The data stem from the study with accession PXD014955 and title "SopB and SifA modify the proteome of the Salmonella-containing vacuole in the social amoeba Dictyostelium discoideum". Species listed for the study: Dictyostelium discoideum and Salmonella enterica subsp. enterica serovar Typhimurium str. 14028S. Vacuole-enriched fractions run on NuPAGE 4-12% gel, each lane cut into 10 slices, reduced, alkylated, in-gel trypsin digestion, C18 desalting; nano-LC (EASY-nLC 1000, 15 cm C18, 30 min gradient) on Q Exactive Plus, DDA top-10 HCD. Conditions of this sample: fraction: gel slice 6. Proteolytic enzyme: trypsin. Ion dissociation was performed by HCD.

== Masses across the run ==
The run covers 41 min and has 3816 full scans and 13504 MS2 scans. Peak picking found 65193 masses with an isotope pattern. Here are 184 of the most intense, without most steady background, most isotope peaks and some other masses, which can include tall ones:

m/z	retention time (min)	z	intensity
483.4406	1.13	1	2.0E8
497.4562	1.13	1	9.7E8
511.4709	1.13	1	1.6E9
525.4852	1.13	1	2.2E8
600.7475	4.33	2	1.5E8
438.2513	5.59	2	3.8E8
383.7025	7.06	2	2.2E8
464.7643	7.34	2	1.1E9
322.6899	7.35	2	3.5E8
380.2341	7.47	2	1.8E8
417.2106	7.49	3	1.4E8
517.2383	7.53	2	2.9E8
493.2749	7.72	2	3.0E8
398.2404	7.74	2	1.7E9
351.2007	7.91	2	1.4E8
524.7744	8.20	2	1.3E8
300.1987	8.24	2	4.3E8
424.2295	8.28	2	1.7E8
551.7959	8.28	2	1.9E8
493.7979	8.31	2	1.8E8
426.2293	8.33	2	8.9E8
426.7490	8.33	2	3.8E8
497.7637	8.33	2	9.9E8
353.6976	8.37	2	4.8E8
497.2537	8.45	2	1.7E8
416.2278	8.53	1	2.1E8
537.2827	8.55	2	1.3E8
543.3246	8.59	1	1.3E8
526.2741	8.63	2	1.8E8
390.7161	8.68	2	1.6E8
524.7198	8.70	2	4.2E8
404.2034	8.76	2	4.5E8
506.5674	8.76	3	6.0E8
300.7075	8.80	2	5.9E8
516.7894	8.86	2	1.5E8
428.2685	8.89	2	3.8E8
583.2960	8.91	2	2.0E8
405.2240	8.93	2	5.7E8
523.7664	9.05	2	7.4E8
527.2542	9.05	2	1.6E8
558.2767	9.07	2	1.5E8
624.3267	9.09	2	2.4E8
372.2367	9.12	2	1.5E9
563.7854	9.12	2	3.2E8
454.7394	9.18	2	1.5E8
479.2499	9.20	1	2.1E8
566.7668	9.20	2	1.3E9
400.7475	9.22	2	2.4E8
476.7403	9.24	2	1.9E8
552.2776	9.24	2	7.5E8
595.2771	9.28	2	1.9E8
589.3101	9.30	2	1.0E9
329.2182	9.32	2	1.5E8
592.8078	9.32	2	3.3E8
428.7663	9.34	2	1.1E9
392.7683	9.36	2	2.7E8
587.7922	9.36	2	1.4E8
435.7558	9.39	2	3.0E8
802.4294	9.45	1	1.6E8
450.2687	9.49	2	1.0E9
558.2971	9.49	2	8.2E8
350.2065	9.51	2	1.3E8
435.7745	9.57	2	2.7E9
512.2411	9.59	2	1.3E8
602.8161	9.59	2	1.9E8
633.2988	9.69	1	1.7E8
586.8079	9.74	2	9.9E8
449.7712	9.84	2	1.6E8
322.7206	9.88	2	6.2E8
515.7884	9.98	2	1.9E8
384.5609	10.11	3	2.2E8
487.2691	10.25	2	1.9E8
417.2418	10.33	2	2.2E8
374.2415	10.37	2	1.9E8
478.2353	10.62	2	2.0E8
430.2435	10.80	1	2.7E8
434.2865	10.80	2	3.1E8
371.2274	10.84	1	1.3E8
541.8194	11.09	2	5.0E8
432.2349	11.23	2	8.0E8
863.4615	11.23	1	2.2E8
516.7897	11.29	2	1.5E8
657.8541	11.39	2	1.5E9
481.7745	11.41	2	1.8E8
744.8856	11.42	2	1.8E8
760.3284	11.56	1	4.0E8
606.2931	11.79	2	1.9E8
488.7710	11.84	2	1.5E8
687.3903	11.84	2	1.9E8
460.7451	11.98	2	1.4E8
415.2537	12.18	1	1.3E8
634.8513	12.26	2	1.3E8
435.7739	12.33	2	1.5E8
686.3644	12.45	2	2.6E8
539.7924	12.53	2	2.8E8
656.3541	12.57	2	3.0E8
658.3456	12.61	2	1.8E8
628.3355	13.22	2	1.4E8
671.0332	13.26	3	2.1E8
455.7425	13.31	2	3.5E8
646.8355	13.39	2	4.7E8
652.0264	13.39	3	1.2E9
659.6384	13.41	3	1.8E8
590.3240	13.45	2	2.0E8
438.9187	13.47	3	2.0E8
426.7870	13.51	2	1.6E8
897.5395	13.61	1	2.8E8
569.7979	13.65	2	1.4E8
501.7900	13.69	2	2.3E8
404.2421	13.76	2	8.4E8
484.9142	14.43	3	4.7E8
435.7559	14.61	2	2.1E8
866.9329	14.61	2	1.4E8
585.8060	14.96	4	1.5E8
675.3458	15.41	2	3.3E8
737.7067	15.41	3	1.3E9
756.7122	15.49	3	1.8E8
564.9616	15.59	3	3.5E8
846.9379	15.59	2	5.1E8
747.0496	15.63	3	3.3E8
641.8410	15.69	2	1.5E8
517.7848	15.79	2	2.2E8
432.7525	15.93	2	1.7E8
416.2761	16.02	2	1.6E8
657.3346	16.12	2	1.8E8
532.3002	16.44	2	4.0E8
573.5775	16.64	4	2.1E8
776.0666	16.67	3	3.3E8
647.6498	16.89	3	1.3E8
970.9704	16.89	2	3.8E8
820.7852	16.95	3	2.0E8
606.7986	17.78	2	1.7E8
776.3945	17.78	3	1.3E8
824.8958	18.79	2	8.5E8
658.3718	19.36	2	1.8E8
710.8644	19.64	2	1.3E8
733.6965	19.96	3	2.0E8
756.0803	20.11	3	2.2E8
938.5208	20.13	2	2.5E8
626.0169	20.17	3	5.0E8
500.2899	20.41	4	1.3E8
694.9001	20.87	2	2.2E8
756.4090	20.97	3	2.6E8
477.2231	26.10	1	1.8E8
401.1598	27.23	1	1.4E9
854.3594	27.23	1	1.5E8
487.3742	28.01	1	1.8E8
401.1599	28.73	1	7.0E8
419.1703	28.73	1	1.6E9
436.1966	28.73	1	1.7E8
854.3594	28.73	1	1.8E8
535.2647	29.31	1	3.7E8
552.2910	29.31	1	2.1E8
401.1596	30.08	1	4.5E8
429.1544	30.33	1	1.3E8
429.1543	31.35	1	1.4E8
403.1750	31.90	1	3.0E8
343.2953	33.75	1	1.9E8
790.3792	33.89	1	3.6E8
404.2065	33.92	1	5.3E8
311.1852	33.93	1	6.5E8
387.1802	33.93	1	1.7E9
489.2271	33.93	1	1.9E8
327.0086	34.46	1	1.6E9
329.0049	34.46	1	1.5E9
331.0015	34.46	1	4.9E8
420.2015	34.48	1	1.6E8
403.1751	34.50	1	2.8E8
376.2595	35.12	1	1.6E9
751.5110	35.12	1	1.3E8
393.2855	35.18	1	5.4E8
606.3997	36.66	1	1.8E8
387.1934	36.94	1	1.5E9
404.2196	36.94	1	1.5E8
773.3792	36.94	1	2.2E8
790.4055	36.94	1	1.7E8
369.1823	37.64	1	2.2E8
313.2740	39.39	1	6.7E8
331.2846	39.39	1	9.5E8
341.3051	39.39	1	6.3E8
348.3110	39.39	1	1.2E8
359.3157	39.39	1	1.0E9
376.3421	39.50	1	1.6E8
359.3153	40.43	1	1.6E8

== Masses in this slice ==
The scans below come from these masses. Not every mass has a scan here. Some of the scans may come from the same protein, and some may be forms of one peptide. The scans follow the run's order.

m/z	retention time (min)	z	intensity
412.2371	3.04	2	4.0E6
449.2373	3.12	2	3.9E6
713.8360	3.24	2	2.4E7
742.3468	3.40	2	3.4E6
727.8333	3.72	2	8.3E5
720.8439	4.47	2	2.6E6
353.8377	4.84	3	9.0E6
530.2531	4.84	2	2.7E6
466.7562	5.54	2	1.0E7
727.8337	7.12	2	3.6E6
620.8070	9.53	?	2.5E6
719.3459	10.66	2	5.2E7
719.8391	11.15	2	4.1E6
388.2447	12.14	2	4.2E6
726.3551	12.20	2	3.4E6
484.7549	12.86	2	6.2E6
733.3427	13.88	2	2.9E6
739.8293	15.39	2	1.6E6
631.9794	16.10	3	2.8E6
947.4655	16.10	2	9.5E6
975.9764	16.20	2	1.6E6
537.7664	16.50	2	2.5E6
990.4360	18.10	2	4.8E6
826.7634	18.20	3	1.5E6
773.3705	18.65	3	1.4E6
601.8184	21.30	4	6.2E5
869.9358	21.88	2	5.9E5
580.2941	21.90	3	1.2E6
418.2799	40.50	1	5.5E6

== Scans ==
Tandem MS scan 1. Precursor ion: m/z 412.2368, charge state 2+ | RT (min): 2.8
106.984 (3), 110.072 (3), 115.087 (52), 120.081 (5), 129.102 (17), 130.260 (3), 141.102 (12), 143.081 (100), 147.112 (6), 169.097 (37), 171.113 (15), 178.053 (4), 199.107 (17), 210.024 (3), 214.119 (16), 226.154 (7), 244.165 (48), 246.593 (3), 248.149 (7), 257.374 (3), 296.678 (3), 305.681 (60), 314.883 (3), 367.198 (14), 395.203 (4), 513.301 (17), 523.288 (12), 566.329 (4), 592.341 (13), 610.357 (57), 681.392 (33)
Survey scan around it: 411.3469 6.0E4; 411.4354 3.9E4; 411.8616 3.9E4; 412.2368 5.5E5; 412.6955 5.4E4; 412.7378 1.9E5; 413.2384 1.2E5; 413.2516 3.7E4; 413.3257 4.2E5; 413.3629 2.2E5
Fragment ions:
147.112	y1 +K
244.165	y2 +P
513.301	y5 +TPA
610.357	y6 +P
305.681	y6 2+
681.392	y7 +A
143.081	b2 +AA
214.119	b3 +A
129.102	y1-H2O
226.154	y2-H2O
248.149	y5-H2O 2+
592.341	y6-H2O
296.678	y6-H2O 2+
115.087	a2
141.102	int(AP-CO)
169.097	int(AP)
171.113	int(PT-CO)
199.107	int(PT)
367.198	int(APTP)
Leading candidate: AAAPTPAPK (prob. 99%)
Protein: Dihydrolipoyllysine-residue succinyltransferase component of 2-oxoglutarate dehydrogenase complex, mitochondrial (odhB, Q869Y7)

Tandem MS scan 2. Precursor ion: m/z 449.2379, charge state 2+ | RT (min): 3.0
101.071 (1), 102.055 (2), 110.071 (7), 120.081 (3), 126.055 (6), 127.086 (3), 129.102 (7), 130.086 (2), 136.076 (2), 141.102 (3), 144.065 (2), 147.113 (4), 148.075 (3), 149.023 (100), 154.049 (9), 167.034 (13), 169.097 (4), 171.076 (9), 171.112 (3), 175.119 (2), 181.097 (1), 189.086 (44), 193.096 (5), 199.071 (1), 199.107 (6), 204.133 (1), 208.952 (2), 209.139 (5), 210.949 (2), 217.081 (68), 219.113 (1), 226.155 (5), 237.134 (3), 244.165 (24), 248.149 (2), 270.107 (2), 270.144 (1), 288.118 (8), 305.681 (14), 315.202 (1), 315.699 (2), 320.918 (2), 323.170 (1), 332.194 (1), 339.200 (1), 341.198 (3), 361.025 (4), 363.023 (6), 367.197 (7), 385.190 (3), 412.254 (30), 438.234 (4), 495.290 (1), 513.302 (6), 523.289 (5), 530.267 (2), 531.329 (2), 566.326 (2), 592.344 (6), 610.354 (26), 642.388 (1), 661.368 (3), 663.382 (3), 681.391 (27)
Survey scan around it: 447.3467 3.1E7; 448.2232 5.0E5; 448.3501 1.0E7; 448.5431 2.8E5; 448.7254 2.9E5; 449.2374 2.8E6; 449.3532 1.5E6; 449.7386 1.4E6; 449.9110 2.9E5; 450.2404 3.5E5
Fragment ions:
147.113	y1 +K
244.165	y2 +P
315.202	y3 +A
412.254	y4 +P
513.302	y5 +T
610.354	y6 +P
305.681	y6 2+
681.391	y7 +A
341.198	y7 2+
217.081	b2 +SE
288.118	b3 +A
129.102	y1-H2O
130.086	y1-NH3
226.155	y2-H2O
495.290	y5-H2O
248.149	y5-H2O 2+
592.344	y6-H2O
663.382	y7-H2O
332.194	y7-H2O 2+
199.071	b2-H2O
270.107	b3-H2O
189.086	a2
141.102	int(AP-CO)
169.097	int(AP)
171.112	int(PT-CO)
181.097	int(PT-H2O)
199.107	int(PT)
270.144	int(APT)
367.197	int(APTP)
102.055	immonium E
Leading candidate: SEAPTPAPK (prob. 99%)
Protein: Dihydrolipoyllysine-residue succinyltransferase component of 2-oxoglutarate dehydrogenase complex, mitochondrial (odhB, Q869Y7)

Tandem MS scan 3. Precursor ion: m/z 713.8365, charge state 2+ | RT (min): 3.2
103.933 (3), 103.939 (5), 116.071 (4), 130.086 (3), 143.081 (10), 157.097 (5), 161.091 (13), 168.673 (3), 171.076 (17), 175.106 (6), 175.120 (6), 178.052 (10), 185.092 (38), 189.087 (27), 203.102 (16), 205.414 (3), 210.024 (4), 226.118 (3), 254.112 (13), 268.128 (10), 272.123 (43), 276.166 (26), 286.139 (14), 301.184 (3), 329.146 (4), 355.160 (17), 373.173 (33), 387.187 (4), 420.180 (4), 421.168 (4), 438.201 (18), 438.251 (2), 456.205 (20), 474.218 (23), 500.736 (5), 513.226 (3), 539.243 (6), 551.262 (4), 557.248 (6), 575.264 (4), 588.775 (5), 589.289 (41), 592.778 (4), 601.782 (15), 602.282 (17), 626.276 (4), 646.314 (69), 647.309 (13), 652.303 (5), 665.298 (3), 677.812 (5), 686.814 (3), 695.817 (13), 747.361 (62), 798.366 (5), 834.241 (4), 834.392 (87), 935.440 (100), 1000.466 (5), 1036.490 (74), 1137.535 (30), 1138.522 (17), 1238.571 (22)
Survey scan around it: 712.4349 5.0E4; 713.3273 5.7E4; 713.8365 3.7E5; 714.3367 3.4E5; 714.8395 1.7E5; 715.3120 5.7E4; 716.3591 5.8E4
Fragment ions:
175.120	y1 +R
276.166	y2 +T
589.289	y5 +PSE
646.314	y6 +G
747.361	y7 +T
834.392	y8 +S
1036.490	y10 +TT
1137.535	y11 +T
189.087	b2 +ST
171.076	b2-H2O
272.123	b3-H2O
373.173	b4-H2O
474.218	b5-H2O
575.264	b6-H2O
161.091	a2
157.097	int(PS-CO)
175.106	int(TT-CO)
185.092	int(PS)
203.102	int(TT)
Leading candidate: STTTTTSTGPSETR (prob. 99%)
Protein: Dihydrolipoyllysine-residue succinyltransferase component of 2-oxoglutarate dehydrogenase complex, mitochondrial (odhB, Q869Y7)

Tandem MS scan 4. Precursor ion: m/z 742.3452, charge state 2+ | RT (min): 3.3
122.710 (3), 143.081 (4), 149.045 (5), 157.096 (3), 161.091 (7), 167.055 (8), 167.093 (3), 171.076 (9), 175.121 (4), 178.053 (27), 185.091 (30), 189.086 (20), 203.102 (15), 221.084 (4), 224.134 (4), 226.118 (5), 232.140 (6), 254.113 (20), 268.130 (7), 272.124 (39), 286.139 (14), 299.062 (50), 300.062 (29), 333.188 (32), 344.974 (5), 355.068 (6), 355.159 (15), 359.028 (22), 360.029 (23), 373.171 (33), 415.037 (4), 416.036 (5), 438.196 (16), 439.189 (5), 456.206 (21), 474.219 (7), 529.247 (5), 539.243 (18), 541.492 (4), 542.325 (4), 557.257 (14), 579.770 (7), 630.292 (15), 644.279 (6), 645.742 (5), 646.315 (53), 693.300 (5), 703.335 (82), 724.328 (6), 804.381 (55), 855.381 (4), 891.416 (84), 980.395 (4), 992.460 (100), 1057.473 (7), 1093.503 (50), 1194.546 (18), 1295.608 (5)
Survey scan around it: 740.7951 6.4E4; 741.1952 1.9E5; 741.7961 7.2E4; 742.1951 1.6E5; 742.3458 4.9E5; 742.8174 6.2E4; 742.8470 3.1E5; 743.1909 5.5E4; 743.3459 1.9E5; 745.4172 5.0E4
Fragment ions: no ion series assigned
Leading candidate: no confident match

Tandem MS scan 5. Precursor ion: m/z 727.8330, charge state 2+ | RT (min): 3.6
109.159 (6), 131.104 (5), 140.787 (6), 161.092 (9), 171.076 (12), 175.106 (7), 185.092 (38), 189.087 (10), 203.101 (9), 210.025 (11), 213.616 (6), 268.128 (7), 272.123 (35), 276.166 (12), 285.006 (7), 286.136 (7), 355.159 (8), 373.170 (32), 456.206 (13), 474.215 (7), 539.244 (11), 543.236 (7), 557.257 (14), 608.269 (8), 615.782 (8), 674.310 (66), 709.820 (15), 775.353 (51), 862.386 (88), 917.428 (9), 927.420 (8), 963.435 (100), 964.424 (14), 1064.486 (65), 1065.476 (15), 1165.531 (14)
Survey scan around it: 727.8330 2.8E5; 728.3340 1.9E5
Against scan 3, this peptide measures about 27.99 Da heavier. Shared peaks include that scan's b2 and y2. Shifted by that mass: that scan's y6 to 674.310, y7 to 775.353, y8 to 862.386, y10 to 1064.486, y11 to 1165.531.
Fragment ions:
276.166	y2 +TR
674.310	y6
775.353	y7 +T
862.386	y8 +S
963.435	y9 +T
1064.486	y10 +T
1165.531	y11 +T
189.087	b2 +ST
171.076	b2-H2O
272.123	b3-H2O
373.170	b4-H2O
474.215	b5-H2O
161.092	a2
175.106	int(TT-CO)
185.092	int(TT-H2O)
203.101	int(TT)
Leading candidate: STTTTTSTGPS[Formyl]ETR (prob. 85%)
Protein: Dihydrolipoyllysine-residue succinyltransferase component of 2-oxoglutarate dehydrogenase complex, mitochondrial (odhB, Q869Y7)

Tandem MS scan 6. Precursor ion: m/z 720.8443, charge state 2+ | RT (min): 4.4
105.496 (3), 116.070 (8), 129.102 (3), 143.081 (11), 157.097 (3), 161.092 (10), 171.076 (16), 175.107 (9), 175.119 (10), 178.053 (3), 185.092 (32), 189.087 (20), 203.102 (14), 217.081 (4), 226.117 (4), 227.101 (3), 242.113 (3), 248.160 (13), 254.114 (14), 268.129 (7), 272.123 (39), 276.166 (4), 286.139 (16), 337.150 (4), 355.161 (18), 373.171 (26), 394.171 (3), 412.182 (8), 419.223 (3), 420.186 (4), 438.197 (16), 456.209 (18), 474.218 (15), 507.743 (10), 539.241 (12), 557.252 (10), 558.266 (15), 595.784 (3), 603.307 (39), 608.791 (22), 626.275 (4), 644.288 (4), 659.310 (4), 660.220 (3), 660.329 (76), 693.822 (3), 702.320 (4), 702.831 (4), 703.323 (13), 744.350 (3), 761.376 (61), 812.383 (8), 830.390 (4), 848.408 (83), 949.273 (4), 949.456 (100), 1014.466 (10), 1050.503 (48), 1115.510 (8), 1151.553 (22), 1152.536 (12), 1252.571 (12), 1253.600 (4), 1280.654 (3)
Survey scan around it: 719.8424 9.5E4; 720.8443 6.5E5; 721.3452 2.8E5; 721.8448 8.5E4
Against scan 3, the neutral mass is about 14.02 Da heavier. The peaks in common include that scan's b2, y1 and y2. Shifted by that mass: scan 3's y5 to 603.307, y6 to 660.329, y7 to 761.376, y8 to 848.408, y10 to 1050.503.
Fragment ions:
175.119	y1 +R
276.166	y2 +T
419.223	y3 +E[Methyl]
603.307	y5 +PS
660.329	y6 +G
761.376	y7 +T
848.408	y8 +S
949.456	y9 +T
1050.503	y10 +T
1151.553	y11 +T
189.087	b2 +ST
744.350	y7-NH3
830.390	y8-H2O
171.076	b2-H2O
272.123	b3-H2O
373.171	b4-H2O
474.218	b5-H2O
161.092	a2
157.097	int(PS-CO)
175.107	int(TT-CO)
185.092	int(PS)
203.102	int(TT)
242.113	int(GPS)
Leading candidate: STTTTTSTGPSE[Methyl]TR (prob. 90%)
Protein: Dihydrolipoyllysine-residue succinyltransferase component of 2-oxoglutarate dehydrogenase complex, mitochondrial (odhB, Q869Y7)

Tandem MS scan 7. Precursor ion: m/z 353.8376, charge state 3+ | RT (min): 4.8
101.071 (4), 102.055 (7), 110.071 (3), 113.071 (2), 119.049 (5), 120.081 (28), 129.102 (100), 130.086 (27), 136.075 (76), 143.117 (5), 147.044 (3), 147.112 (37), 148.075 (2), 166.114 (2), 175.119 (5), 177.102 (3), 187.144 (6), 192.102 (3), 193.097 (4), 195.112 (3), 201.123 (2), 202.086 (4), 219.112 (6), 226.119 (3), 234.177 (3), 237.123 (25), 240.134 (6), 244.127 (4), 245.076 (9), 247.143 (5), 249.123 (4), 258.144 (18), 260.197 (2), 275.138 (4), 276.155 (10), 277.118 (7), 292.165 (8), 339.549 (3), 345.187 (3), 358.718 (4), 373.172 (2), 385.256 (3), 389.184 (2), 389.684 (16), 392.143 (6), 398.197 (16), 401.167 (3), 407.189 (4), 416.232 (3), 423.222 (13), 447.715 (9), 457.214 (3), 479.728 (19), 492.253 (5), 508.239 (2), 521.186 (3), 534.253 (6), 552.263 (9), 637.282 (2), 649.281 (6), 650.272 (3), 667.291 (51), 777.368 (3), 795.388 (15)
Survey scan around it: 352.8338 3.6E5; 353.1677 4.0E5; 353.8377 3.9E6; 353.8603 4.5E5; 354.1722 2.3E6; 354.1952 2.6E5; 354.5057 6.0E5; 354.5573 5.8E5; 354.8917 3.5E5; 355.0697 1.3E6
Fragment ions:
147.112	y1 +K
276.155	y2 +E
423.222	y3 +F
552.263	y4 +E
667.291	y5 +D
795.388	y6 +K
398.197	y6 2+
479.728	y7 2+ +Y
508.239	b4
637.282	b5 +E
129.102	y1-H2O
130.086	y1-NH3
258.144	y2-H2O
534.253	y4-H2O
649.281	y5-H2O
650.272	y5-NH3
389.684	y6-NH3 2+
237.123	a2
244.127	int(KD)
245.076	int(DE)
249.123	int(EF-CO)
277.118	int(EF)
292.165	int(YK)
373.172	int(KDE)
392.143	int(DEF)
407.189	int(YKD)
521.186	int(DEFE)
102.055	immonium E
120.081	immonium F
136.075	immonium Y
Leading candidate: TYKDEFEK (prob. 99%)
Protein: Dihydrolipoyllysine-residue succinyltransferase component of 2-oxoglutarate dehydrogenase complex, mitochondrial (odhB, Q869Y7)

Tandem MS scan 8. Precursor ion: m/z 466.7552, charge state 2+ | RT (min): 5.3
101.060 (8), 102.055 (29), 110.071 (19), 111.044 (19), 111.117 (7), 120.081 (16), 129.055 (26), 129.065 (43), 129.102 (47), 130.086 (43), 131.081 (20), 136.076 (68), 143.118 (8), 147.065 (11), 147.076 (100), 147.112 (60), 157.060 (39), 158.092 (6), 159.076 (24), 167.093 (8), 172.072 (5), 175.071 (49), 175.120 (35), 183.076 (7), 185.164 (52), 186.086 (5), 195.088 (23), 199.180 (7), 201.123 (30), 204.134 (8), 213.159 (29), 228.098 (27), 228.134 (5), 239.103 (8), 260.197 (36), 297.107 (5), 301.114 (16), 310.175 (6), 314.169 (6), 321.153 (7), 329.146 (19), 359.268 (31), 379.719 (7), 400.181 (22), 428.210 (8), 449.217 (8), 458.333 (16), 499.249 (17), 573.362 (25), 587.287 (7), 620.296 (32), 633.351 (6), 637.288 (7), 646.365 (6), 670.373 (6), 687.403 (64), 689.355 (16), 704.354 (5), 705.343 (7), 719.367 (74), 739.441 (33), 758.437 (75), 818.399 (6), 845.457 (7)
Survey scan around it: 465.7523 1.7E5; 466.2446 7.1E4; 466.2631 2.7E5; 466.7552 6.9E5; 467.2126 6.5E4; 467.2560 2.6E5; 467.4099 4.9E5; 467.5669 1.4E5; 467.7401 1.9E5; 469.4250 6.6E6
Fragment ions:
147.112	y1 +K
260.197	y2 +I
359.268	y3 +V
458.333	y4 +V
573.362	y5 +D
687.403	y6 +N
758.437	y7 +A
379.719	y7 2+
845.457	y8 +S
175.071	b2 +SS
129.102	y1-H2O
130.086	y1-NH3
670.373	y6-NH3
157.060	b2-H2O
228.098	b3-H2O
147.076	a2
301.114	int(AND)
314.169	int(DVV)
329.146	int(NDV)
400.181	int(ANDV)
428.210	int(NDVV)
Leading candidate: SSANDVVIK (prob. 99%)
Protein: Dihydrolipoyllysine-residue succinyltransferase component of 2-oxoglutarate dehydrogenase complex, mitochondrial (odhB, Q869Y7)

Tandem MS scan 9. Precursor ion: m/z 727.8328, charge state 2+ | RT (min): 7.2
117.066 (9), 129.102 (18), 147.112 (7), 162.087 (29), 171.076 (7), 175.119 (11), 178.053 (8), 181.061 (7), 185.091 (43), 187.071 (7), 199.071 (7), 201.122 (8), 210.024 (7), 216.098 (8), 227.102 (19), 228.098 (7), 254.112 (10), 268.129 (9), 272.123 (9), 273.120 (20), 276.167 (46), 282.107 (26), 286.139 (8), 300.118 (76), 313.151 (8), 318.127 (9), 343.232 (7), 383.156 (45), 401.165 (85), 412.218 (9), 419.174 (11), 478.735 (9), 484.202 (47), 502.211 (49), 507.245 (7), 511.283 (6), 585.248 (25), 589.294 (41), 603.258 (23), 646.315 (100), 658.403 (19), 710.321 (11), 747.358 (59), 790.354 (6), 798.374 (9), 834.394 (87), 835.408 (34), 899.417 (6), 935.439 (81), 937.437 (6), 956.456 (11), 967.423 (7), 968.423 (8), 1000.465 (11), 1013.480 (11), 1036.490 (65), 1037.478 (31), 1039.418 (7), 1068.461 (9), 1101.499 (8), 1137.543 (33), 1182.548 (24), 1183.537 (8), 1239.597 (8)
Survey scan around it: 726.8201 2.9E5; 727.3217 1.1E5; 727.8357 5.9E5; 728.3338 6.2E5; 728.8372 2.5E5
Relative to scan 3, the neutral mass is about 27.99 Da heavier. Recurring here: that scan's y1, y2, y5, y6, y7, y8, y10 and y11.
Fragment ions:
175.119	y1 +R
276.167	y2 +T
589.294	y5 +PSE
646.315	y6 +G
747.358	y7 +T
834.394	y8 +S
935.439	y9 +T
1036.490	y10 +T
1137.543	y11 +T
318.127	b3 +[Formyl]-STT
419.174	b4 +T
199.071	b2-H2O
300.118	b3-H2O
401.165	b4-H2O
502.211	b5-H2O
603.258	b6-H2O
185.091	int(PS)
Leading candidate: [Formyl]-STTTTTSTGPSETR (prob. 85%)
Protein: Dihydrolipoyllysine-residue succinyltransferase component of 2-oxoglutarate dehydrogenase complex, mitochondrial (odhB, Q869Y7)

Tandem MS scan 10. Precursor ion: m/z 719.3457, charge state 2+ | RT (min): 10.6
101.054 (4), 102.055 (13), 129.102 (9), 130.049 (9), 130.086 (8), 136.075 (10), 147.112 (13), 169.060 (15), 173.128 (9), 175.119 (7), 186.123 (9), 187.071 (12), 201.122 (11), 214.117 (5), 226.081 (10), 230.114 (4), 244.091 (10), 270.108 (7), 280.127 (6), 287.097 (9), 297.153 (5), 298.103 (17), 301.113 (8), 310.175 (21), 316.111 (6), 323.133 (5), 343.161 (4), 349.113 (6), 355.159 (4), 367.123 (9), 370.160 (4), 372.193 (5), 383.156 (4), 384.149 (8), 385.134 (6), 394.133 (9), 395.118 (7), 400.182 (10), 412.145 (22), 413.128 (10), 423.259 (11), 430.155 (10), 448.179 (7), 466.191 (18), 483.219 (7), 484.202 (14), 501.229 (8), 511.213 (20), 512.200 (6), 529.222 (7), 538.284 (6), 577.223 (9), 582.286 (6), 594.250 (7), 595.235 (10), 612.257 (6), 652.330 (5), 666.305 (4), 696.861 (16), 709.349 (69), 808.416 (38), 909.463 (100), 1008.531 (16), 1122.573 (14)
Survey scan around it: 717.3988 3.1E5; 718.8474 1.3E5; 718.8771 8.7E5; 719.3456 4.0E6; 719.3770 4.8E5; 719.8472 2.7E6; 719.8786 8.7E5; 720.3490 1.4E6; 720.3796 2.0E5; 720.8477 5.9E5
Fragment ions:
147.112	y1 +K
310.175	y2 +Y
423.259	y3 +L
538.284	y4 +D
652.330	y5 +N
709.349	y6 +G
808.416	y7 +V
909.463	y8 +T
1008.531	y9 +V
1122.573	y10 +N
187.071	b2 +EG
316.111	b3 +E
430.155	b4 +N
529.222	b5 +V
129.102	y1-H2O
130.086	y1-NH3
169.060	b2-H2O
298.103	b3-H2O
412.145	b4-H2O
413.128	b4-NH3
511.213	b5-H2O
512.200	b5-NH3
612.257	b6-H2O
102.055	a1
501.229	a5
173.128	int(VT-CO)
186.123	int(NV-CO)
201.122	int(VT)
214.117	int(NV)
226.081	int(EN-H2O)
244.091	int(EN)
287.097	int(GND)
301.113	int(GEN)
343.161	int(ENV)
400.182	int(GENV)
136.075	immonium Y
Leading candidate: EGENVTVGNDLYK (prob. 99%)
Protein: Dihydrolipoyllysine-residue succinyltransferase component of 2-oxoglutarate dehydrogenase complex, mitochondrial (odhB, Q869Y7)

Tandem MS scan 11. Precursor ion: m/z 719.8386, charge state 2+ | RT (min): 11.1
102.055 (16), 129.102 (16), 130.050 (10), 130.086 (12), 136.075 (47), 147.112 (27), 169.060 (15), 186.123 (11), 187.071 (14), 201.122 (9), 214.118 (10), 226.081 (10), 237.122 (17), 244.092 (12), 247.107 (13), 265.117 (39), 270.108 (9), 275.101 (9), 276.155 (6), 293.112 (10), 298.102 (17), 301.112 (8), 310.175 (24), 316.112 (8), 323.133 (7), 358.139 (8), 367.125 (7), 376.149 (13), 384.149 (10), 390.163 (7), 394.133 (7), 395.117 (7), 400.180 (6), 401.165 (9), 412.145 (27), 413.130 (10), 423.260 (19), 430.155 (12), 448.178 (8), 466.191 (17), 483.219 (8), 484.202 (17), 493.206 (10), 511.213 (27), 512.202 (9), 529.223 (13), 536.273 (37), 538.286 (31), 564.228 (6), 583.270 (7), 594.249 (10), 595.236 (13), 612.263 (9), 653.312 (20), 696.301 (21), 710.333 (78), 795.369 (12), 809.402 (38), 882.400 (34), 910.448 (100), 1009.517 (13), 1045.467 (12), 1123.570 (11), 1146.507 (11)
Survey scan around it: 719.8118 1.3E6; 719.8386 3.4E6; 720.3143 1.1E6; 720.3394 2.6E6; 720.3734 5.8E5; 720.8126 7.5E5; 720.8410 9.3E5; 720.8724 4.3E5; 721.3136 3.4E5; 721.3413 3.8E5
Against scan 10, the neutral mass is about 0.99 Da heavier. The peaks in common include scan 10's b2, b3, b4, b5, y1, y2, y3 and y4. Moved by the same mass: that scan's y5 to 653.312, y6 to 710.333, y7 to 809.402, y8 to 910.448, y9 to 1009.517.
Fragment ions:
147.112	y1 +K
310.175	y2 +Y
423.260	y3 +L
538.286	y4 +D
653.312	y5 +N[Deamidated]
710.333	y6 +G
809.402	y7 +V
910.448	y8 +T
1009.517	y9 +V
187.071	b2 +EG
316.112	b3 +E
430.155	b4 +N
529.223	b5 +V
129.102	y1-H2O
130.086	y1-NH3
169.060	b2-H2O
298.102	b3-H2O
412.145	b4-H2O
413.130	b4-NH3
511.213	b5-H2O
512.202	b5-NH3
612.263	b6-H2O
102.055	a1
186.123	int(NV-CO)
201.122	int(VT)
214.118	int(NV)
226.081	int(EN-H2O)
244.092	int(EN)
301.112	int(GEN)
400.180	int(GENV)
401.165	int(GN[Deamidated]DL)
136.075	immonium Y
Leading candidate: EGENVTVGN[Deamidated]DLYK (prob. 99%)
Protein: Dihydrolipoyllysine-residue succinyltransferase component of 2-oxoglutarate dehydrogenase complex, mitochondrial (odhB, Q869Y7)

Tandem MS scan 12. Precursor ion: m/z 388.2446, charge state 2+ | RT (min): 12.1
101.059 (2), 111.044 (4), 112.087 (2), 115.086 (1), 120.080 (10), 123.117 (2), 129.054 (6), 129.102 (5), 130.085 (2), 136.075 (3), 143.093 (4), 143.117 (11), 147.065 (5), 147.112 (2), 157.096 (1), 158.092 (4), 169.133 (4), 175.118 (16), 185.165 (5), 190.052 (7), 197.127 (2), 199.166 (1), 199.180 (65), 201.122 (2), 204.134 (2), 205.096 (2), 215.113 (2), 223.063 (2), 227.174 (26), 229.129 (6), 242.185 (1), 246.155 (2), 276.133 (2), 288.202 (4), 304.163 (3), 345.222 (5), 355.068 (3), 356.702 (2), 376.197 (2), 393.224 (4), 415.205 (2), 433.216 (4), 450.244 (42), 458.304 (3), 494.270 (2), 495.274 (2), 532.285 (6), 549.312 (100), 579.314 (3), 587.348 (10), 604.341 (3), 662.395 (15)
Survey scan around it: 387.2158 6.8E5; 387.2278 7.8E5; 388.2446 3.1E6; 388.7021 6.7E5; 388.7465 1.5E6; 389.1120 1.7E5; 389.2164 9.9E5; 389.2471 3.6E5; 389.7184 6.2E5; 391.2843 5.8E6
Fragment ions:
175.118	y1 +R
246.155	y2 +A
393.224	y3 +F
450.244	y4 +G
549.312	y5 +V
662.395	y6 +L
227.174	b2 +LL
158.092	y1-NH3
229.129	y2-NH3
376.197	y3-NH3
433.216	y4-NH3
532.285	y5-NH3
199.180	a2
129.102	int(VG-CO)
157.096	int(VG)
205.096	int(GF)
276.133	int(GFA)
304.163	int(VGF)
112.087	immonium R-NH3
120.080	immonium F
Leading candidate: LLVGFAR (prob. 99%)
Protein: SAM-dependent methyltransferase Erg6/SMT-type domain-containing protein (DDB_G0275359, Q553T0)

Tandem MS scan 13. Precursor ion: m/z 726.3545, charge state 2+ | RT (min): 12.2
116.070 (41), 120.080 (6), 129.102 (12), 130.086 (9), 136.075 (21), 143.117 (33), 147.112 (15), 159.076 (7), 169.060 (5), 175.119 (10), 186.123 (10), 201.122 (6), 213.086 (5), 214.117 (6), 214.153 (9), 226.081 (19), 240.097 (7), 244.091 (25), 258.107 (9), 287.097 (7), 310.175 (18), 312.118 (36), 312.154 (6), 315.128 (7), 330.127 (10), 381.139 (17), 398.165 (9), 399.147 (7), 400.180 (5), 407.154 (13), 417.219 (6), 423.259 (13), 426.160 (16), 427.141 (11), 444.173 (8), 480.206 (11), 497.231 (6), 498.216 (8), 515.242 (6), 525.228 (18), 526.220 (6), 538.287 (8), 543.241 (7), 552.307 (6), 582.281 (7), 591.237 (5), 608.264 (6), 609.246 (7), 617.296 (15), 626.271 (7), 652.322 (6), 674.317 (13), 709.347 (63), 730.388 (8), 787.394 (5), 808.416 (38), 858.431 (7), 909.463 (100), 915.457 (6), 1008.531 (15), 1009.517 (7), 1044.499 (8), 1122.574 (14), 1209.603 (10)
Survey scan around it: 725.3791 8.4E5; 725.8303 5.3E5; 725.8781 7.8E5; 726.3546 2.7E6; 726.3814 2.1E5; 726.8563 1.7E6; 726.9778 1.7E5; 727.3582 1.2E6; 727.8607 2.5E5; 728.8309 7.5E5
Compared with scan 10, the neutral mass is about 14.02 Da heavier. Shared peaks include scan 10's y3, y4, y5, y6, y7, y8, y9 and y10. Moved by the same mass: scan 10's b3 to 330.127, b4 to 444.173, b5 to 543.241.
Fragment ions:
147.112	y1 +K
310.175	y2 +Y
423.259	y3 +L
538.287	y4 +D
652.322	y5 +N
709.347	y6 +G
808.416	y7 +V
909.463	y8 +T
1008.531	y9 +V
1122.574	y10 +N
330.127	b3 +EGE[Methyl]
444.173	b4 +N
543.241	b5 +V
129.102	y1-H2O
130.086	y1-NH3
169.060	b2-H2O
312.118	b3-H2O
426.160	b4-H2O
427.141	b4-NH3
525.228	b5-H2O
626.271	b6-H2O
159.076	a2
515.242	a5
186.123	int(NV-CO)
201.122	int(VT)
214.117	int(NV)
240.097	int(E[Methyl]N-H2O)
258.107	int(E[Methyl]N)
287.097	int(GND)
315.128	int(GE[Methyl]N)
400.180	int(GNDL)
136.075	immonium Y
Leading candidate: EGE[Methyl]NVTVGNDLYK (prob. 80%); alternatively E[Methyl]GENVTVGNDLYK (prob. 10%)
Protein: Dihydrolipoyllysine-residue succinyltransferase component of 2-oxoglutarate dehydrogenase complex, mitochondrial (odhB, Q869Y7)

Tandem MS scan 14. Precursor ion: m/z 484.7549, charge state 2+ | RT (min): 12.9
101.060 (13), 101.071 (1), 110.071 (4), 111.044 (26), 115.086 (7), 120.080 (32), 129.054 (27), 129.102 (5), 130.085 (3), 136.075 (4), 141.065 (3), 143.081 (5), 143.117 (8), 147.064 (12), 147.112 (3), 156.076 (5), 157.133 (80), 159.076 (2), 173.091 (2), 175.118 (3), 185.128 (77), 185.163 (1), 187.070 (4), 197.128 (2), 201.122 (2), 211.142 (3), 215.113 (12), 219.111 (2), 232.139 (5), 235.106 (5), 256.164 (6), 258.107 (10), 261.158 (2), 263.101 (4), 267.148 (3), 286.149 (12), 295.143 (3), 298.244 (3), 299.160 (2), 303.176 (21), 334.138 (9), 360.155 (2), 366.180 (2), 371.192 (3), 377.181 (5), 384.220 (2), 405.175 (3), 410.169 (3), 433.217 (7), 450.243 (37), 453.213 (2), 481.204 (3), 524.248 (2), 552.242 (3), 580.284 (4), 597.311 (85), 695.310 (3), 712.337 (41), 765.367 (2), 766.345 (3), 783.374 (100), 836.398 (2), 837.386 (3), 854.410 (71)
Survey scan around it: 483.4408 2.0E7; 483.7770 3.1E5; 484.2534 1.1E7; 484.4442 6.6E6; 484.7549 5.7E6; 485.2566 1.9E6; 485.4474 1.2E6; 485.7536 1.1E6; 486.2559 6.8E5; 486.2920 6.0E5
Fragment ions: no ion series assigned
Leading candidate: no reliable match

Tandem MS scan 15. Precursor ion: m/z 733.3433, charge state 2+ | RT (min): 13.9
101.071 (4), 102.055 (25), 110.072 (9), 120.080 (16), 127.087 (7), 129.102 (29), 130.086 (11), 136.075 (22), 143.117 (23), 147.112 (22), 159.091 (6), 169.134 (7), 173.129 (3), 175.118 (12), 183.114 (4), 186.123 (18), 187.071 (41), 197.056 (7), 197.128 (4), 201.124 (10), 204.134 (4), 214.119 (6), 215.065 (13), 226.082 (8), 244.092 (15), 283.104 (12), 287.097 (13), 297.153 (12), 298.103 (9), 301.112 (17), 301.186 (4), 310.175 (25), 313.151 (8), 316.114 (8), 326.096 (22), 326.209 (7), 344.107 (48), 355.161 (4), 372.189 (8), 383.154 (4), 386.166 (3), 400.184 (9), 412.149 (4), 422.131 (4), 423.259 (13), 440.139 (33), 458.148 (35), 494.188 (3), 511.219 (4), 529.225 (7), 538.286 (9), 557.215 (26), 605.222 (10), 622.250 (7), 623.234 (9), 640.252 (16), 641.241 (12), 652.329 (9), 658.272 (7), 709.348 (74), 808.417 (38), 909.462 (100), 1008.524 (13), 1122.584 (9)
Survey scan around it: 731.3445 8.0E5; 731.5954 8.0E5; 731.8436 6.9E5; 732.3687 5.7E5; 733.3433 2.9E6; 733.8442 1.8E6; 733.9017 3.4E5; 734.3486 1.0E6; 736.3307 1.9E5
Compared with scan 10, this peptide measures about 28.00 Da heavier. The peaks in common include that scan's y3, y4, y5, y6, y7, y8, y9 and y10. Shifted by that mass: that scan's b2 to 215.065, b3 to 344.107, b4 to 458.148, b5 to 557.215.
Fragment ions:
147.112	y1 +K
310.175	y2 +Y
423.259	y3 +L
538.286	y4 +D
652.329	y5 +N
709.348	y6 +G
808.417	y7 +V
909.462	y8 +T
1008.524	y9 +V
1122.584	y10 +N
215.065	b2 +[Formyl]-EG
344.107	b3 +E
458.148	b4 +N
557.215	b5 +V
658.272	b6 +T
129.102	y1-H2O
130.086	y1-NH3
197.056	b2-H2O
326.096	b3-H2O
440.139	b4-H2O
640.252	b6-H2O
641.241	b6-NH3
187.071	a2
316.114	a3
529.225	a5
173.129	int(VT-CO)
183.114	int(VT-H2O)
186.123	int(NV-CO)
201.124	int(VT)
214.119	int(NV)
226.082	int(EN-H2O)
244.092	int(EN)
283.104	int(GEN-H2O)
287.097	int(GND)
301.112	int(GEN)
372.189	int(TVGN)
386.166	int(VGND)
400.184	int(GENV)
102.055	immonium E
136.075	immonium Y
Leading candidate: [Formyl]-EGENVTVGNDLYK (prob. 90%)
Protein: Dihydrolipoyllysine-residue succinyltransferase component of 2-oxoglutarate dehydrogenase complex, mitochondrial (odhB, Q869Y7)

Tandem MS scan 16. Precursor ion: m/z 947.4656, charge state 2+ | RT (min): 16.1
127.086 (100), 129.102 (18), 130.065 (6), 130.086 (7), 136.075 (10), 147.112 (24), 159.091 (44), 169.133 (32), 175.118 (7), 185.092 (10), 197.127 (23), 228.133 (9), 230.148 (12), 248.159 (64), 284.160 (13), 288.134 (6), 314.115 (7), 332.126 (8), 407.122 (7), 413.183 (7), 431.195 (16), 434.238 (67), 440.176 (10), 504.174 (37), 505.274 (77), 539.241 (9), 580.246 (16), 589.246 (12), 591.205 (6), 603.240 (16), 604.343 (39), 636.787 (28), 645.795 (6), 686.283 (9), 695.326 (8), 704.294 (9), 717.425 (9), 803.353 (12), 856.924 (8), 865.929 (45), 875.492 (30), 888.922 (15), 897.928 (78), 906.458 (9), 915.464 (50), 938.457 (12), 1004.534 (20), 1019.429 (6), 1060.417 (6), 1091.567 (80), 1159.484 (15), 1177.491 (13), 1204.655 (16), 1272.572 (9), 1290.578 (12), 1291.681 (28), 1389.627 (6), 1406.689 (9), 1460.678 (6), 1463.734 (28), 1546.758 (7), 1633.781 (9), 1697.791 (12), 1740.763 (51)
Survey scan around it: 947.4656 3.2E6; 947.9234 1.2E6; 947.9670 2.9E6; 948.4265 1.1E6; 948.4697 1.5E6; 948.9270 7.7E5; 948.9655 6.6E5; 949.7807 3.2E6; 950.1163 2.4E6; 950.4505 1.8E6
Fragment ions:
147.112	y1 +K
248.159	y2 +T
434.238	y3 +W
505.274	y4 +A
604.343	y5 +V
717.425	y6 +I
875.492	y8 +GT
1004.534	y9 +E
1091.567	y10 +S
1204.655	y11 +I
1291.681	y12 +S
1463.734	y14 +GD
1697.791	y16 +SM[Oxidation]
897.928	y17 2+ +P
197.127	b2 +VP
284.160	b3 +S
431.195	b4 +M[Oxidation]
603.240	b6 +GD
803.353	b8 +SI
1019.429	b10 +SE
1177.491	b12 +GT
1290.578	b13 +I
1460.678	b15 +VA
129.102	y1-H2O
130.086	y1-NH3
230.148	y2-H2O
1546.758	y15-CH4SO
865.929	y17-CH4SO 2+
888.922	y17-H2O 2+
413.183	b4-H2O
539.241	b6-CH4SO
1159.484	b12-H2O
1272.572	b13-H2O
169.133	a2
915.464	p-CH4SO 2+
938.457	p-H2O 2+
185.092	int(PS)
288.134	int(WT)
314.115	int(PSM[Oxidation]-H2O)
332.126	int(PSM[Oxidation])
407.122	int(SM[Oxidation]GD)
504.174	int(PSM[Oxidation]GD)
591.205	int(PSM[Oxidation]GDS)
159.091	immonium W
Leading candidate: VPSM[Oxidation]GDSISEGTIVAWTK (prob. 99%)
Protein: Dihydrolipoyllysine-residue succinyltransferase component of 2-oxoglutarate dehydrogenase complex, mitochondrial (odhB, Q869Y7)

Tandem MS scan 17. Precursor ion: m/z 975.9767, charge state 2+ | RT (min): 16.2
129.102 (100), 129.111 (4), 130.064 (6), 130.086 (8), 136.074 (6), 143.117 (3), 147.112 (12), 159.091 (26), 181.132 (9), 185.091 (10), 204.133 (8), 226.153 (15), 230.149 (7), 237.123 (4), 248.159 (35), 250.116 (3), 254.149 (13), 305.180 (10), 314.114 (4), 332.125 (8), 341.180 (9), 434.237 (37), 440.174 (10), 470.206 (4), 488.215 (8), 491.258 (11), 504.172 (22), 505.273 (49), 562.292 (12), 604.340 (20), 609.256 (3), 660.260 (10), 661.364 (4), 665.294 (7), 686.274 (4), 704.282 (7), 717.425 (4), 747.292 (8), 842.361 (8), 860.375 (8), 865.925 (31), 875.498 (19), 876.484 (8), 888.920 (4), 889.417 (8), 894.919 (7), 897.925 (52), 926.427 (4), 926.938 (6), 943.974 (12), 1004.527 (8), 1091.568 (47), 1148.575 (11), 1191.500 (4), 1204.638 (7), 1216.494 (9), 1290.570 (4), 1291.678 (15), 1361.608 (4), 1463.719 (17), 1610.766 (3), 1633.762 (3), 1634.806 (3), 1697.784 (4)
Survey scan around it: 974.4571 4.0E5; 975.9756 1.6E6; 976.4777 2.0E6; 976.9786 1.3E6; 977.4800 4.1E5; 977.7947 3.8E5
Relative to scan 16, the neutral mass is about 57.02 Da heavier. Recurring here: scan 16's y8, y9, y10, y11, y12, y14, y16 and y17 2+. Moved by the same mass: scan 16's b2 to 254.149, b3 to 341.180, b4 to 488.215, b6 to 660.260, b8 to 860.375.
Fragment ions:
147.112	y1 +K
248.159	y2 +T
434.237	y3 +W
505.273	y4 +A
604.340	y5 +V
717.425	y6 +I
875.498	y8 +GT
1004.527	y9 +E
1091.568	y10 +S
1204.638	y11 +I
1291.678	y12 +S
1463.719	y14 +GD
1610.766	y15 +M[Oxidation]
1697.784	y16 +S
897.925	y17 2+ +P
254.149	b2 +[Carbamidomethyl]-VP
341.180	b3 +S
488.215	b4 +M[Oxidation]
660.260	b6 +GD
747.292	b7 +S
860.375	b8 +I
130.086	y1-NH3
230.149	y2-H2O
865.925	y17-CH4SO 2+
888.920	y17-H2O 2+
889.417	y17-NH3 2+
470.206	b4-H2O
842.361	b8-H2O
1216.494	b12-H2O
129.102	a1
226.153	a2
943.974	p-CH4SO 2+
185.091	int(PS)
314.114	int(PSM[Oxidation]-H2O)
332.125	int(PSM[Oxidation])
504.172	int(PSM[Oxidation]GD)
159.091	immonium W
Leading candidate: [Carbamidomethyl]-VPSM[Oxidation]GDSISEGTIVAWTK (prob. 70%)
Protein: Dihydrolipoyllysine-residue succinyltransferase component of 2-oxoglutarate dehydrogenase complex, mitochondrial (odhB, Q869Y7), if the peptide is right

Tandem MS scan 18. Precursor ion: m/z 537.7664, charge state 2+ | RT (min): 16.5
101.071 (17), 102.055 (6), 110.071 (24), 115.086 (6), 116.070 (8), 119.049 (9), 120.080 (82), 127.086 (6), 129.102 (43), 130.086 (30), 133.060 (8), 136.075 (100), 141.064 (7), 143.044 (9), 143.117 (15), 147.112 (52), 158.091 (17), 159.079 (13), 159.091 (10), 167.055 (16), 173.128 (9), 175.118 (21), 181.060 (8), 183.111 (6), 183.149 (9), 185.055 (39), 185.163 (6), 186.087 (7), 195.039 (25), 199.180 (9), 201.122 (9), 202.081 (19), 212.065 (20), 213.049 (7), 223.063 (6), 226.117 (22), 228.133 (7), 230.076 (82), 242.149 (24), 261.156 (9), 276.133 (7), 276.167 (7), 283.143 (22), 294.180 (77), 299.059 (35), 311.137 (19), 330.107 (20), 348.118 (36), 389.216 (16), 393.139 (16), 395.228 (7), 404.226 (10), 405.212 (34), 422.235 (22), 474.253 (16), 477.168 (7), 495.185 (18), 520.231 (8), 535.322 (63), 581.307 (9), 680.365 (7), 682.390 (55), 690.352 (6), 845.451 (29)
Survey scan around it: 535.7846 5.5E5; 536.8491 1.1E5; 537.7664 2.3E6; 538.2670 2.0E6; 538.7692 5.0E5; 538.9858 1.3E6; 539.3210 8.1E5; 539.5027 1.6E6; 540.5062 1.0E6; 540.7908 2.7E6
Fragment ions:
147.112	y1 +K
294.180	y2 +F
422.235	y3 +Q
535.322	y4 +L
682.390	y5 +F
845.451	y6 +Y
230.076	b2 +DN
393.139	b3 +Y
129.102	y1-H2O
130.086	y1-NH3
276.167	y2-H2O
404.226	y3-H2O
405.212	y3-NH3
212.065	b2-H2O
213.049	b2-NH3
202.081	a2
242.149	int(LQ)
261.156	int(FL)
276.133	int(QF)
283.143	int(YF-CO)
311.137	int(YF)
389.216	int(FLQ)
101.071	immonium Q
120.080	immonium F
136.075	immonium Y
Leading candidate: DNYFLQFK (prob. 95%)
Protein: Counting factor 60 (cf60, Q54PR9)

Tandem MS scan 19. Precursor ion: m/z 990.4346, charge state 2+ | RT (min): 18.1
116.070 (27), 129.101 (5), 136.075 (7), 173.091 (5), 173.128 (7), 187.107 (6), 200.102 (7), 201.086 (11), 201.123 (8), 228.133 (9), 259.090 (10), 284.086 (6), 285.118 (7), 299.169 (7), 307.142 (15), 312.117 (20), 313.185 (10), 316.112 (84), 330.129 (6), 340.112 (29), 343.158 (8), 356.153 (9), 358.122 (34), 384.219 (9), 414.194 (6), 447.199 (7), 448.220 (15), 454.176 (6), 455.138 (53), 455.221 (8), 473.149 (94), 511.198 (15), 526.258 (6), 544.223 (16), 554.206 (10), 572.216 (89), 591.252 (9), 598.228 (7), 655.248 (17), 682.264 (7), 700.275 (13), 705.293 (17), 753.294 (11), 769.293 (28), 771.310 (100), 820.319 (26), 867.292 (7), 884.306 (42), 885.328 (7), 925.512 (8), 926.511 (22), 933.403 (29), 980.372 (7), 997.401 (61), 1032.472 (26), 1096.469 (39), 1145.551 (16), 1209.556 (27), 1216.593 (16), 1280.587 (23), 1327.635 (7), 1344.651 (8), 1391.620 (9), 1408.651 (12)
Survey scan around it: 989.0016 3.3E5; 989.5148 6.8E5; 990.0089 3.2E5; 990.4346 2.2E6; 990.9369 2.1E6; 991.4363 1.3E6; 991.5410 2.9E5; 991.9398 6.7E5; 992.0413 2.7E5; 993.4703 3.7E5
Fragment ions:
307.142	y2 +C[Carbamidomethyl]K
454.176	y3 +M[Oxidation]
511.198	y4 +G
598.228	y5 +S
655.248	y6 +G
769.293	y7 +N
997.401	y9 +ID
1096.469	y10 +V
1209.556	y11 +L
1280.587	y12 +A
1408.651	y13 +Q
358.122	b3 +[Acetyl]-EGE
473.149	b4 +D
572.216	b5 +V
700.275	b6 +Q
771.310	b7 +A
129.101	y1-H2O
447.199	y4-CH4SO
591.252	y6-CH4SO
705.293	y7-CH4SO
820.319	y8-CH4SO
867.292	y8-NH3
933.403	y9-CH4SO
980.372	y9-NH3
1032.472	y10-CH4SO
1145.551	y11-CH4SO
1216.593	y12-CH4SO
1344.651	y13-CH4SO
1391.620	y13-NH3
340.112	b3-H2O
455.138	b4-H2O
554.206	b5-H2O
682.264	b6-H2O
753.294	b7-H2O
201.086	a2
330.129	a3
544.223	a5
200.102	int(QA)
228.133	int(VQ)
299.169	int(VQA)
313.185	int(QAL)
343.158	int(DVQ)
414.194	int(DVQA)
Leading candidate: [Acetyl]-EGEDVQALVIDNGSGM[Oxidation]C[Carbamidomethyl]K (prob. 99%)
Protein: Actin-10 (act10, Q54GX7)

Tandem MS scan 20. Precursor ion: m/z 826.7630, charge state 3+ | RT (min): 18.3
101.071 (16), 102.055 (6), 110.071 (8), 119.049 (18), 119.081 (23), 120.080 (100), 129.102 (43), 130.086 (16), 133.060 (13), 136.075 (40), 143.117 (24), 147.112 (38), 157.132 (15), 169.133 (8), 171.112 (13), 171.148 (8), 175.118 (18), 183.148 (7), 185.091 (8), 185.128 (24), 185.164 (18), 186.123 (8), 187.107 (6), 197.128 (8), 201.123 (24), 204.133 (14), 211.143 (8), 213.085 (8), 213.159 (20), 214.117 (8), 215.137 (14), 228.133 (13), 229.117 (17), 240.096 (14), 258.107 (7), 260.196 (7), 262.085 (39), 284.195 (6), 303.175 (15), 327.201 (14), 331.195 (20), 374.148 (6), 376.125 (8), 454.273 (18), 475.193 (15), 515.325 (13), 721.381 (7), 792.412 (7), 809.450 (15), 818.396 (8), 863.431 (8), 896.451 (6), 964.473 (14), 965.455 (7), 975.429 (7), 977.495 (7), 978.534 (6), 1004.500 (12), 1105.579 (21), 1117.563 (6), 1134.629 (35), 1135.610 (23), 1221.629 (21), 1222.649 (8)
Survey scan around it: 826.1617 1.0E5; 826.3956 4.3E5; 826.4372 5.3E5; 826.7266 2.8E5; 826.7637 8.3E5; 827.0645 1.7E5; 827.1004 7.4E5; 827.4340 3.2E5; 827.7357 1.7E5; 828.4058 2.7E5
Fragment ions:
147.112	y1 +K
204.133	y2 +G
454.273	y4 +HI
809.450	y8
1134.629	y11 +PDI
1221.629	y12 +S
262.085	b2 +TC[Carbamidomethyl]
376.125	b3 +N
475.193	b4 +V
129.102	y1-H2O
130.086	y1-NH3
186.123	y2-H2O
187.107	y2-NH3
721.381	y7-NH3
284.195	int(LVA)
327.201	int(NVL)
374.148	int(C[Carbamidomethyl]NV)
101.071	immonium Q
102.055	immonium E
110.071	immonium H
Leading candidate: TC[Carbamidomethyl]NVLVAIEQQSPDIAQGVHIGK selected as M+1 (prob. 35%); alternatively TC[Carbamidomethyl]NVLVAIEQ[Deamidated]QSPDIAQGVHIGK (prob. 25%); alternatively TC[Carbamidomethyl]NVLVAIEQQ[Deamidated]SPDIAQGVHIGK (prob. 25%); alternatively TC[Carbamidomethyl]NVLVAIEQQSPDIAQ[Deamidated]GVHIGK (prob. 5%)
Protein: S-adenosylmethionine synthase (metK, Q54F07)

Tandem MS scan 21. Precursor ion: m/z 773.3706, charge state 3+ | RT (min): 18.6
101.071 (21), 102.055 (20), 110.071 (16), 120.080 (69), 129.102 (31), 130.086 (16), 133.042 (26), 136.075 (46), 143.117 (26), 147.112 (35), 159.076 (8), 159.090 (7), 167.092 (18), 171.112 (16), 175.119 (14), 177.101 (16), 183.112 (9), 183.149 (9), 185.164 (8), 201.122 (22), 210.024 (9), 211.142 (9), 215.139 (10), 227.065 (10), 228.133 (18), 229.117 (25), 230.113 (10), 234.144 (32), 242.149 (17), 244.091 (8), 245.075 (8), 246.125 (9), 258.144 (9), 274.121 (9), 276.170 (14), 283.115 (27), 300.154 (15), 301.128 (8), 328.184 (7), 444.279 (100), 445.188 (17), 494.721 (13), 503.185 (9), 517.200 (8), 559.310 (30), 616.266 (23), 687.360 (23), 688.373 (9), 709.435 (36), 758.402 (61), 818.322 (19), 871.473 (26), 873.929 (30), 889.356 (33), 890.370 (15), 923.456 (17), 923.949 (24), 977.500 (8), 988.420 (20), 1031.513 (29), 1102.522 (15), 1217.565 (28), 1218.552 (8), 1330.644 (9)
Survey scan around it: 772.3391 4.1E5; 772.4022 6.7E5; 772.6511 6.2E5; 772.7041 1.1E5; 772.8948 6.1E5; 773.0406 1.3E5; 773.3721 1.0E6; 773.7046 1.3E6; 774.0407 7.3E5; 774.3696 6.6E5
Fragment ions:
147.112	y1 +K
234.144	y2 +S
444.279	y4 +PL
559.310	y5 +D
687.360	y6 +Q
758.402	y7 +A
871.473	y8 +L
1031.513	y9 +C[Carbamidomethyl]
1217.565	y11 +DA
1330.644	y12 +L
274.121	b2 +IC[Carbamidomethyl]
517.200	b4 +DQ
616.266	b5 +V
818.322	b7 +SD
889.356	b8 +A
988.420	b9 +V
129.102	y1-H2O
130.086	y1-NH3
246.125	a2
300.154	int(LDA)
328.184	int(VLD)
503.185	int(C[Carbamidomethyl]DQV)
101.071	immonium Q
133.042	immonium C(cam)
Leading candidate: IC[Carbamidomethyl]DQVSDAVLDAC[Carbamidomethyl]LAQDPLSK (prob. 99%)
Protein: S-adenosylmethionine synthase (metK, Q54F07)

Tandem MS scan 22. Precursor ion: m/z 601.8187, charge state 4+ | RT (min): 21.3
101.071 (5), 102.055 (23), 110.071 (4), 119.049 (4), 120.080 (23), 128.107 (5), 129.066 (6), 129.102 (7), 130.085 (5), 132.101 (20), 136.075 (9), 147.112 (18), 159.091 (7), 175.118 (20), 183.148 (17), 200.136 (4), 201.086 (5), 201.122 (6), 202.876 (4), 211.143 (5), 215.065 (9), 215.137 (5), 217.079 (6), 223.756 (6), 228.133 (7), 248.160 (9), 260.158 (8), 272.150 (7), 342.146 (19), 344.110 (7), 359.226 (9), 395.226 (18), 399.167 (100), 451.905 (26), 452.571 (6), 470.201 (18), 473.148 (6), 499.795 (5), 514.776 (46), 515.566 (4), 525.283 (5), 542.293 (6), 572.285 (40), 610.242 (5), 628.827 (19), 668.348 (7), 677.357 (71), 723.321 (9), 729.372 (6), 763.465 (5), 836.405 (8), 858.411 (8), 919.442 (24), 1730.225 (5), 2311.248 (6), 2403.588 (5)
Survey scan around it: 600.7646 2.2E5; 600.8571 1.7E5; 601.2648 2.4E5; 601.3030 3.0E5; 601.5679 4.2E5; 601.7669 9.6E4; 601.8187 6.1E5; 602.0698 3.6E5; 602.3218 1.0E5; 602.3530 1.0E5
Fragment ions:
175.118	y1 +R
272.150	y4 2+ +RPD
514.776	y9 2+
572.285	y10 2+ +D
628.827	y11 2+ +I
677.357	y12 2+ +P
451.905	y12 3+
610.242	b5
723.321	b6 +L
836.405	b7 +L
525.283	y4-H2O
668.348	y12-H2O 2+
919.442	b8-H2O
217.079	a2
102.055	immonium E
110.071	immonium H
Leading candidate: DEIDHLLTLPIDGIISDRPDR selected as M+1 (prob. 90%)
Protein: GP-PDE domain-containing protein (DDB_G0271374, Q55BE9)

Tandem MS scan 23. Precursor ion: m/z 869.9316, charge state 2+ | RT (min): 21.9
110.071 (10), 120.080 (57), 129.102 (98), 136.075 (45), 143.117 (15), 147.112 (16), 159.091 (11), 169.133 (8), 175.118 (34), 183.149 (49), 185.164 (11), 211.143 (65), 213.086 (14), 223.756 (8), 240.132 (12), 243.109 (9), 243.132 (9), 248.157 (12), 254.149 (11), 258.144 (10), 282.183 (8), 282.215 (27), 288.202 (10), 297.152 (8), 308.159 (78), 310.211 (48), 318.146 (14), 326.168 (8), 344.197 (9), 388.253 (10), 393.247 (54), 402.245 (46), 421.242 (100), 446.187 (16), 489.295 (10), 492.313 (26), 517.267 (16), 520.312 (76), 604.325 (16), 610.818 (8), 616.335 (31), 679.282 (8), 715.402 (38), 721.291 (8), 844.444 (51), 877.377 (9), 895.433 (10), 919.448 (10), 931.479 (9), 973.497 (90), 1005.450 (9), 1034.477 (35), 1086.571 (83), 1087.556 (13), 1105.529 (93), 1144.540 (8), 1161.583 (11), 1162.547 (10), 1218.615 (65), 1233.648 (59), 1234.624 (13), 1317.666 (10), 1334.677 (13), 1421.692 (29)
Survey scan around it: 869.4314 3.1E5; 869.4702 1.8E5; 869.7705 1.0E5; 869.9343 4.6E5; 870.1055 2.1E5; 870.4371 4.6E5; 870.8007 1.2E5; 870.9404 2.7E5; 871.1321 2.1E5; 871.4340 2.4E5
Fragment ions:
175.118	y1 +R
288.202	y2 +I
402.245	y3 +N
517.267	y4 +D
616.335	y5 +V
715.402	y6 +V
844.444	y7 +E
973.497	y8 +E
1086.571	y9 +L
1233.648	y10 +F
1334.677	y11 +T
1421.692	y12 +S
318.146	b3 +LGM[Oxidation]
895.433	b8
1317.666	y11-NH3
254.149	b3-CH4SO
1105.529	b10-H2O
143.117	a2
120.080	immonium F
Leading candidate: LGM[Oxidation]STFLEEVVDNIR (prob. 90%)
Protein: Counting factor 60 (cf60, Q54PR9)

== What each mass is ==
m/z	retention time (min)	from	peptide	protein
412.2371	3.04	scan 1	AAAPTPAPK	odhB
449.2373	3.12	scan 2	SEAPTPAPK	odhB
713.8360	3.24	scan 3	STTTTTSTGPSETR	odhB
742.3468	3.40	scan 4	unknown	-
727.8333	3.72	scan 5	STTTTTSTGPS[Formyl]ETR	odhB
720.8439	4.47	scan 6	STTTTTSTGPSE[Methyl]TR	odhB
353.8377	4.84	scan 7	TYKDEFEK	odhB
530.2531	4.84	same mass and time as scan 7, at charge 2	TYKDEFEK	odhB
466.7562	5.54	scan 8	SSANDVVIK	odhB
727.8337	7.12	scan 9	[Formyl]-STTTTTSTGPSETR	odhB
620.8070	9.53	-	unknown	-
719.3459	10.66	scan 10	EGENVTVGNDLYK	odhB
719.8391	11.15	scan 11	EGENVTVGN[Deamidated]DLYK	odhB
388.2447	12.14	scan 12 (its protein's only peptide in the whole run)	LLVGFAR	SAM-dependent methyltransferase Erg6/SMT-type domain-containing protein (Q553T0) (rests on one peptide)
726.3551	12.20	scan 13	EGE[Methyl]NVTVGNDLYK (site uncertain)	odhB
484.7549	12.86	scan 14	unknown	-
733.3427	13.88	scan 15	[Formyl]-EGENVTVGNDLYK	odhB
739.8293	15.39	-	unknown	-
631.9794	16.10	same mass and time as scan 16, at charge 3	VPSM[Oxidation]GDSISEGTIVAWTK	odhB
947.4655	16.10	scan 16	VPSM[Oxidation]GDSISEGTIVAWTK	odhB
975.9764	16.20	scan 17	[Carbamidomethyl]-VPSM[Oxidation]GDSISEGTIVAWTK (uncertain)	odhB, if the peptide is right
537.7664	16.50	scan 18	DNYFLQFK	cf60
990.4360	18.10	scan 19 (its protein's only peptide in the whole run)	[Acetyl]-EGEDVQALVIDNGSGM[Oxidation]C[Carbamidomethyl]K	act10 (rests on one peptide)
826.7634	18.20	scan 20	TC[Carbamidomethyl]NVLVAIEQQSPDIAQGVHIGK selected as M+1 (uncertain)	metK
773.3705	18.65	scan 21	IC[Carbamidomethyl]DQVSDAVLDAC[Carbamidomethyl]LAQDPLSK	metK
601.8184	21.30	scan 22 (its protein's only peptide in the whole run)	DEIDHLLTLPIDGIISDRPDR selected as M+1	GP-PDE domain-containing protein (Q55BE9) (rests on one peptide)
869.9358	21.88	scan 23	LGM[Oxidation]STFLEEVVDNIR	cf60
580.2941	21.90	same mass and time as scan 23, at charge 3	LGM[Oxidation]STFLEEVVDNIR	cf60
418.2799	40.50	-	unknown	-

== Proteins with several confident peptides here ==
- Scans 1, 2, 3, 5, 6, 7, 8, 9, 10, 11, 13, 15 and 16: 7 peptides of Dihydrolipoyllysine-residue succinyltransferase component of 2-oxoglutarate dehydrogenase complex, mitochondrial (odhB, Q869Y7). These scans cover residues 69-95, 134-146, 169-177, 190-212 and 253-260 of its 439 residues. Scan 17 may belong here too.
- Scans 18 and 23: 2 peptides of Counting factor 60 (cf60, Q54PR9). These scans cover residues 300-314 and 365-372 of its 416 residues.
- Scans 20 and 21: 2 peptides of S-adenosylmethionine synthase (metK, Q54F07). These scans cover residues 19-39 and 89-111 of its 384 residues.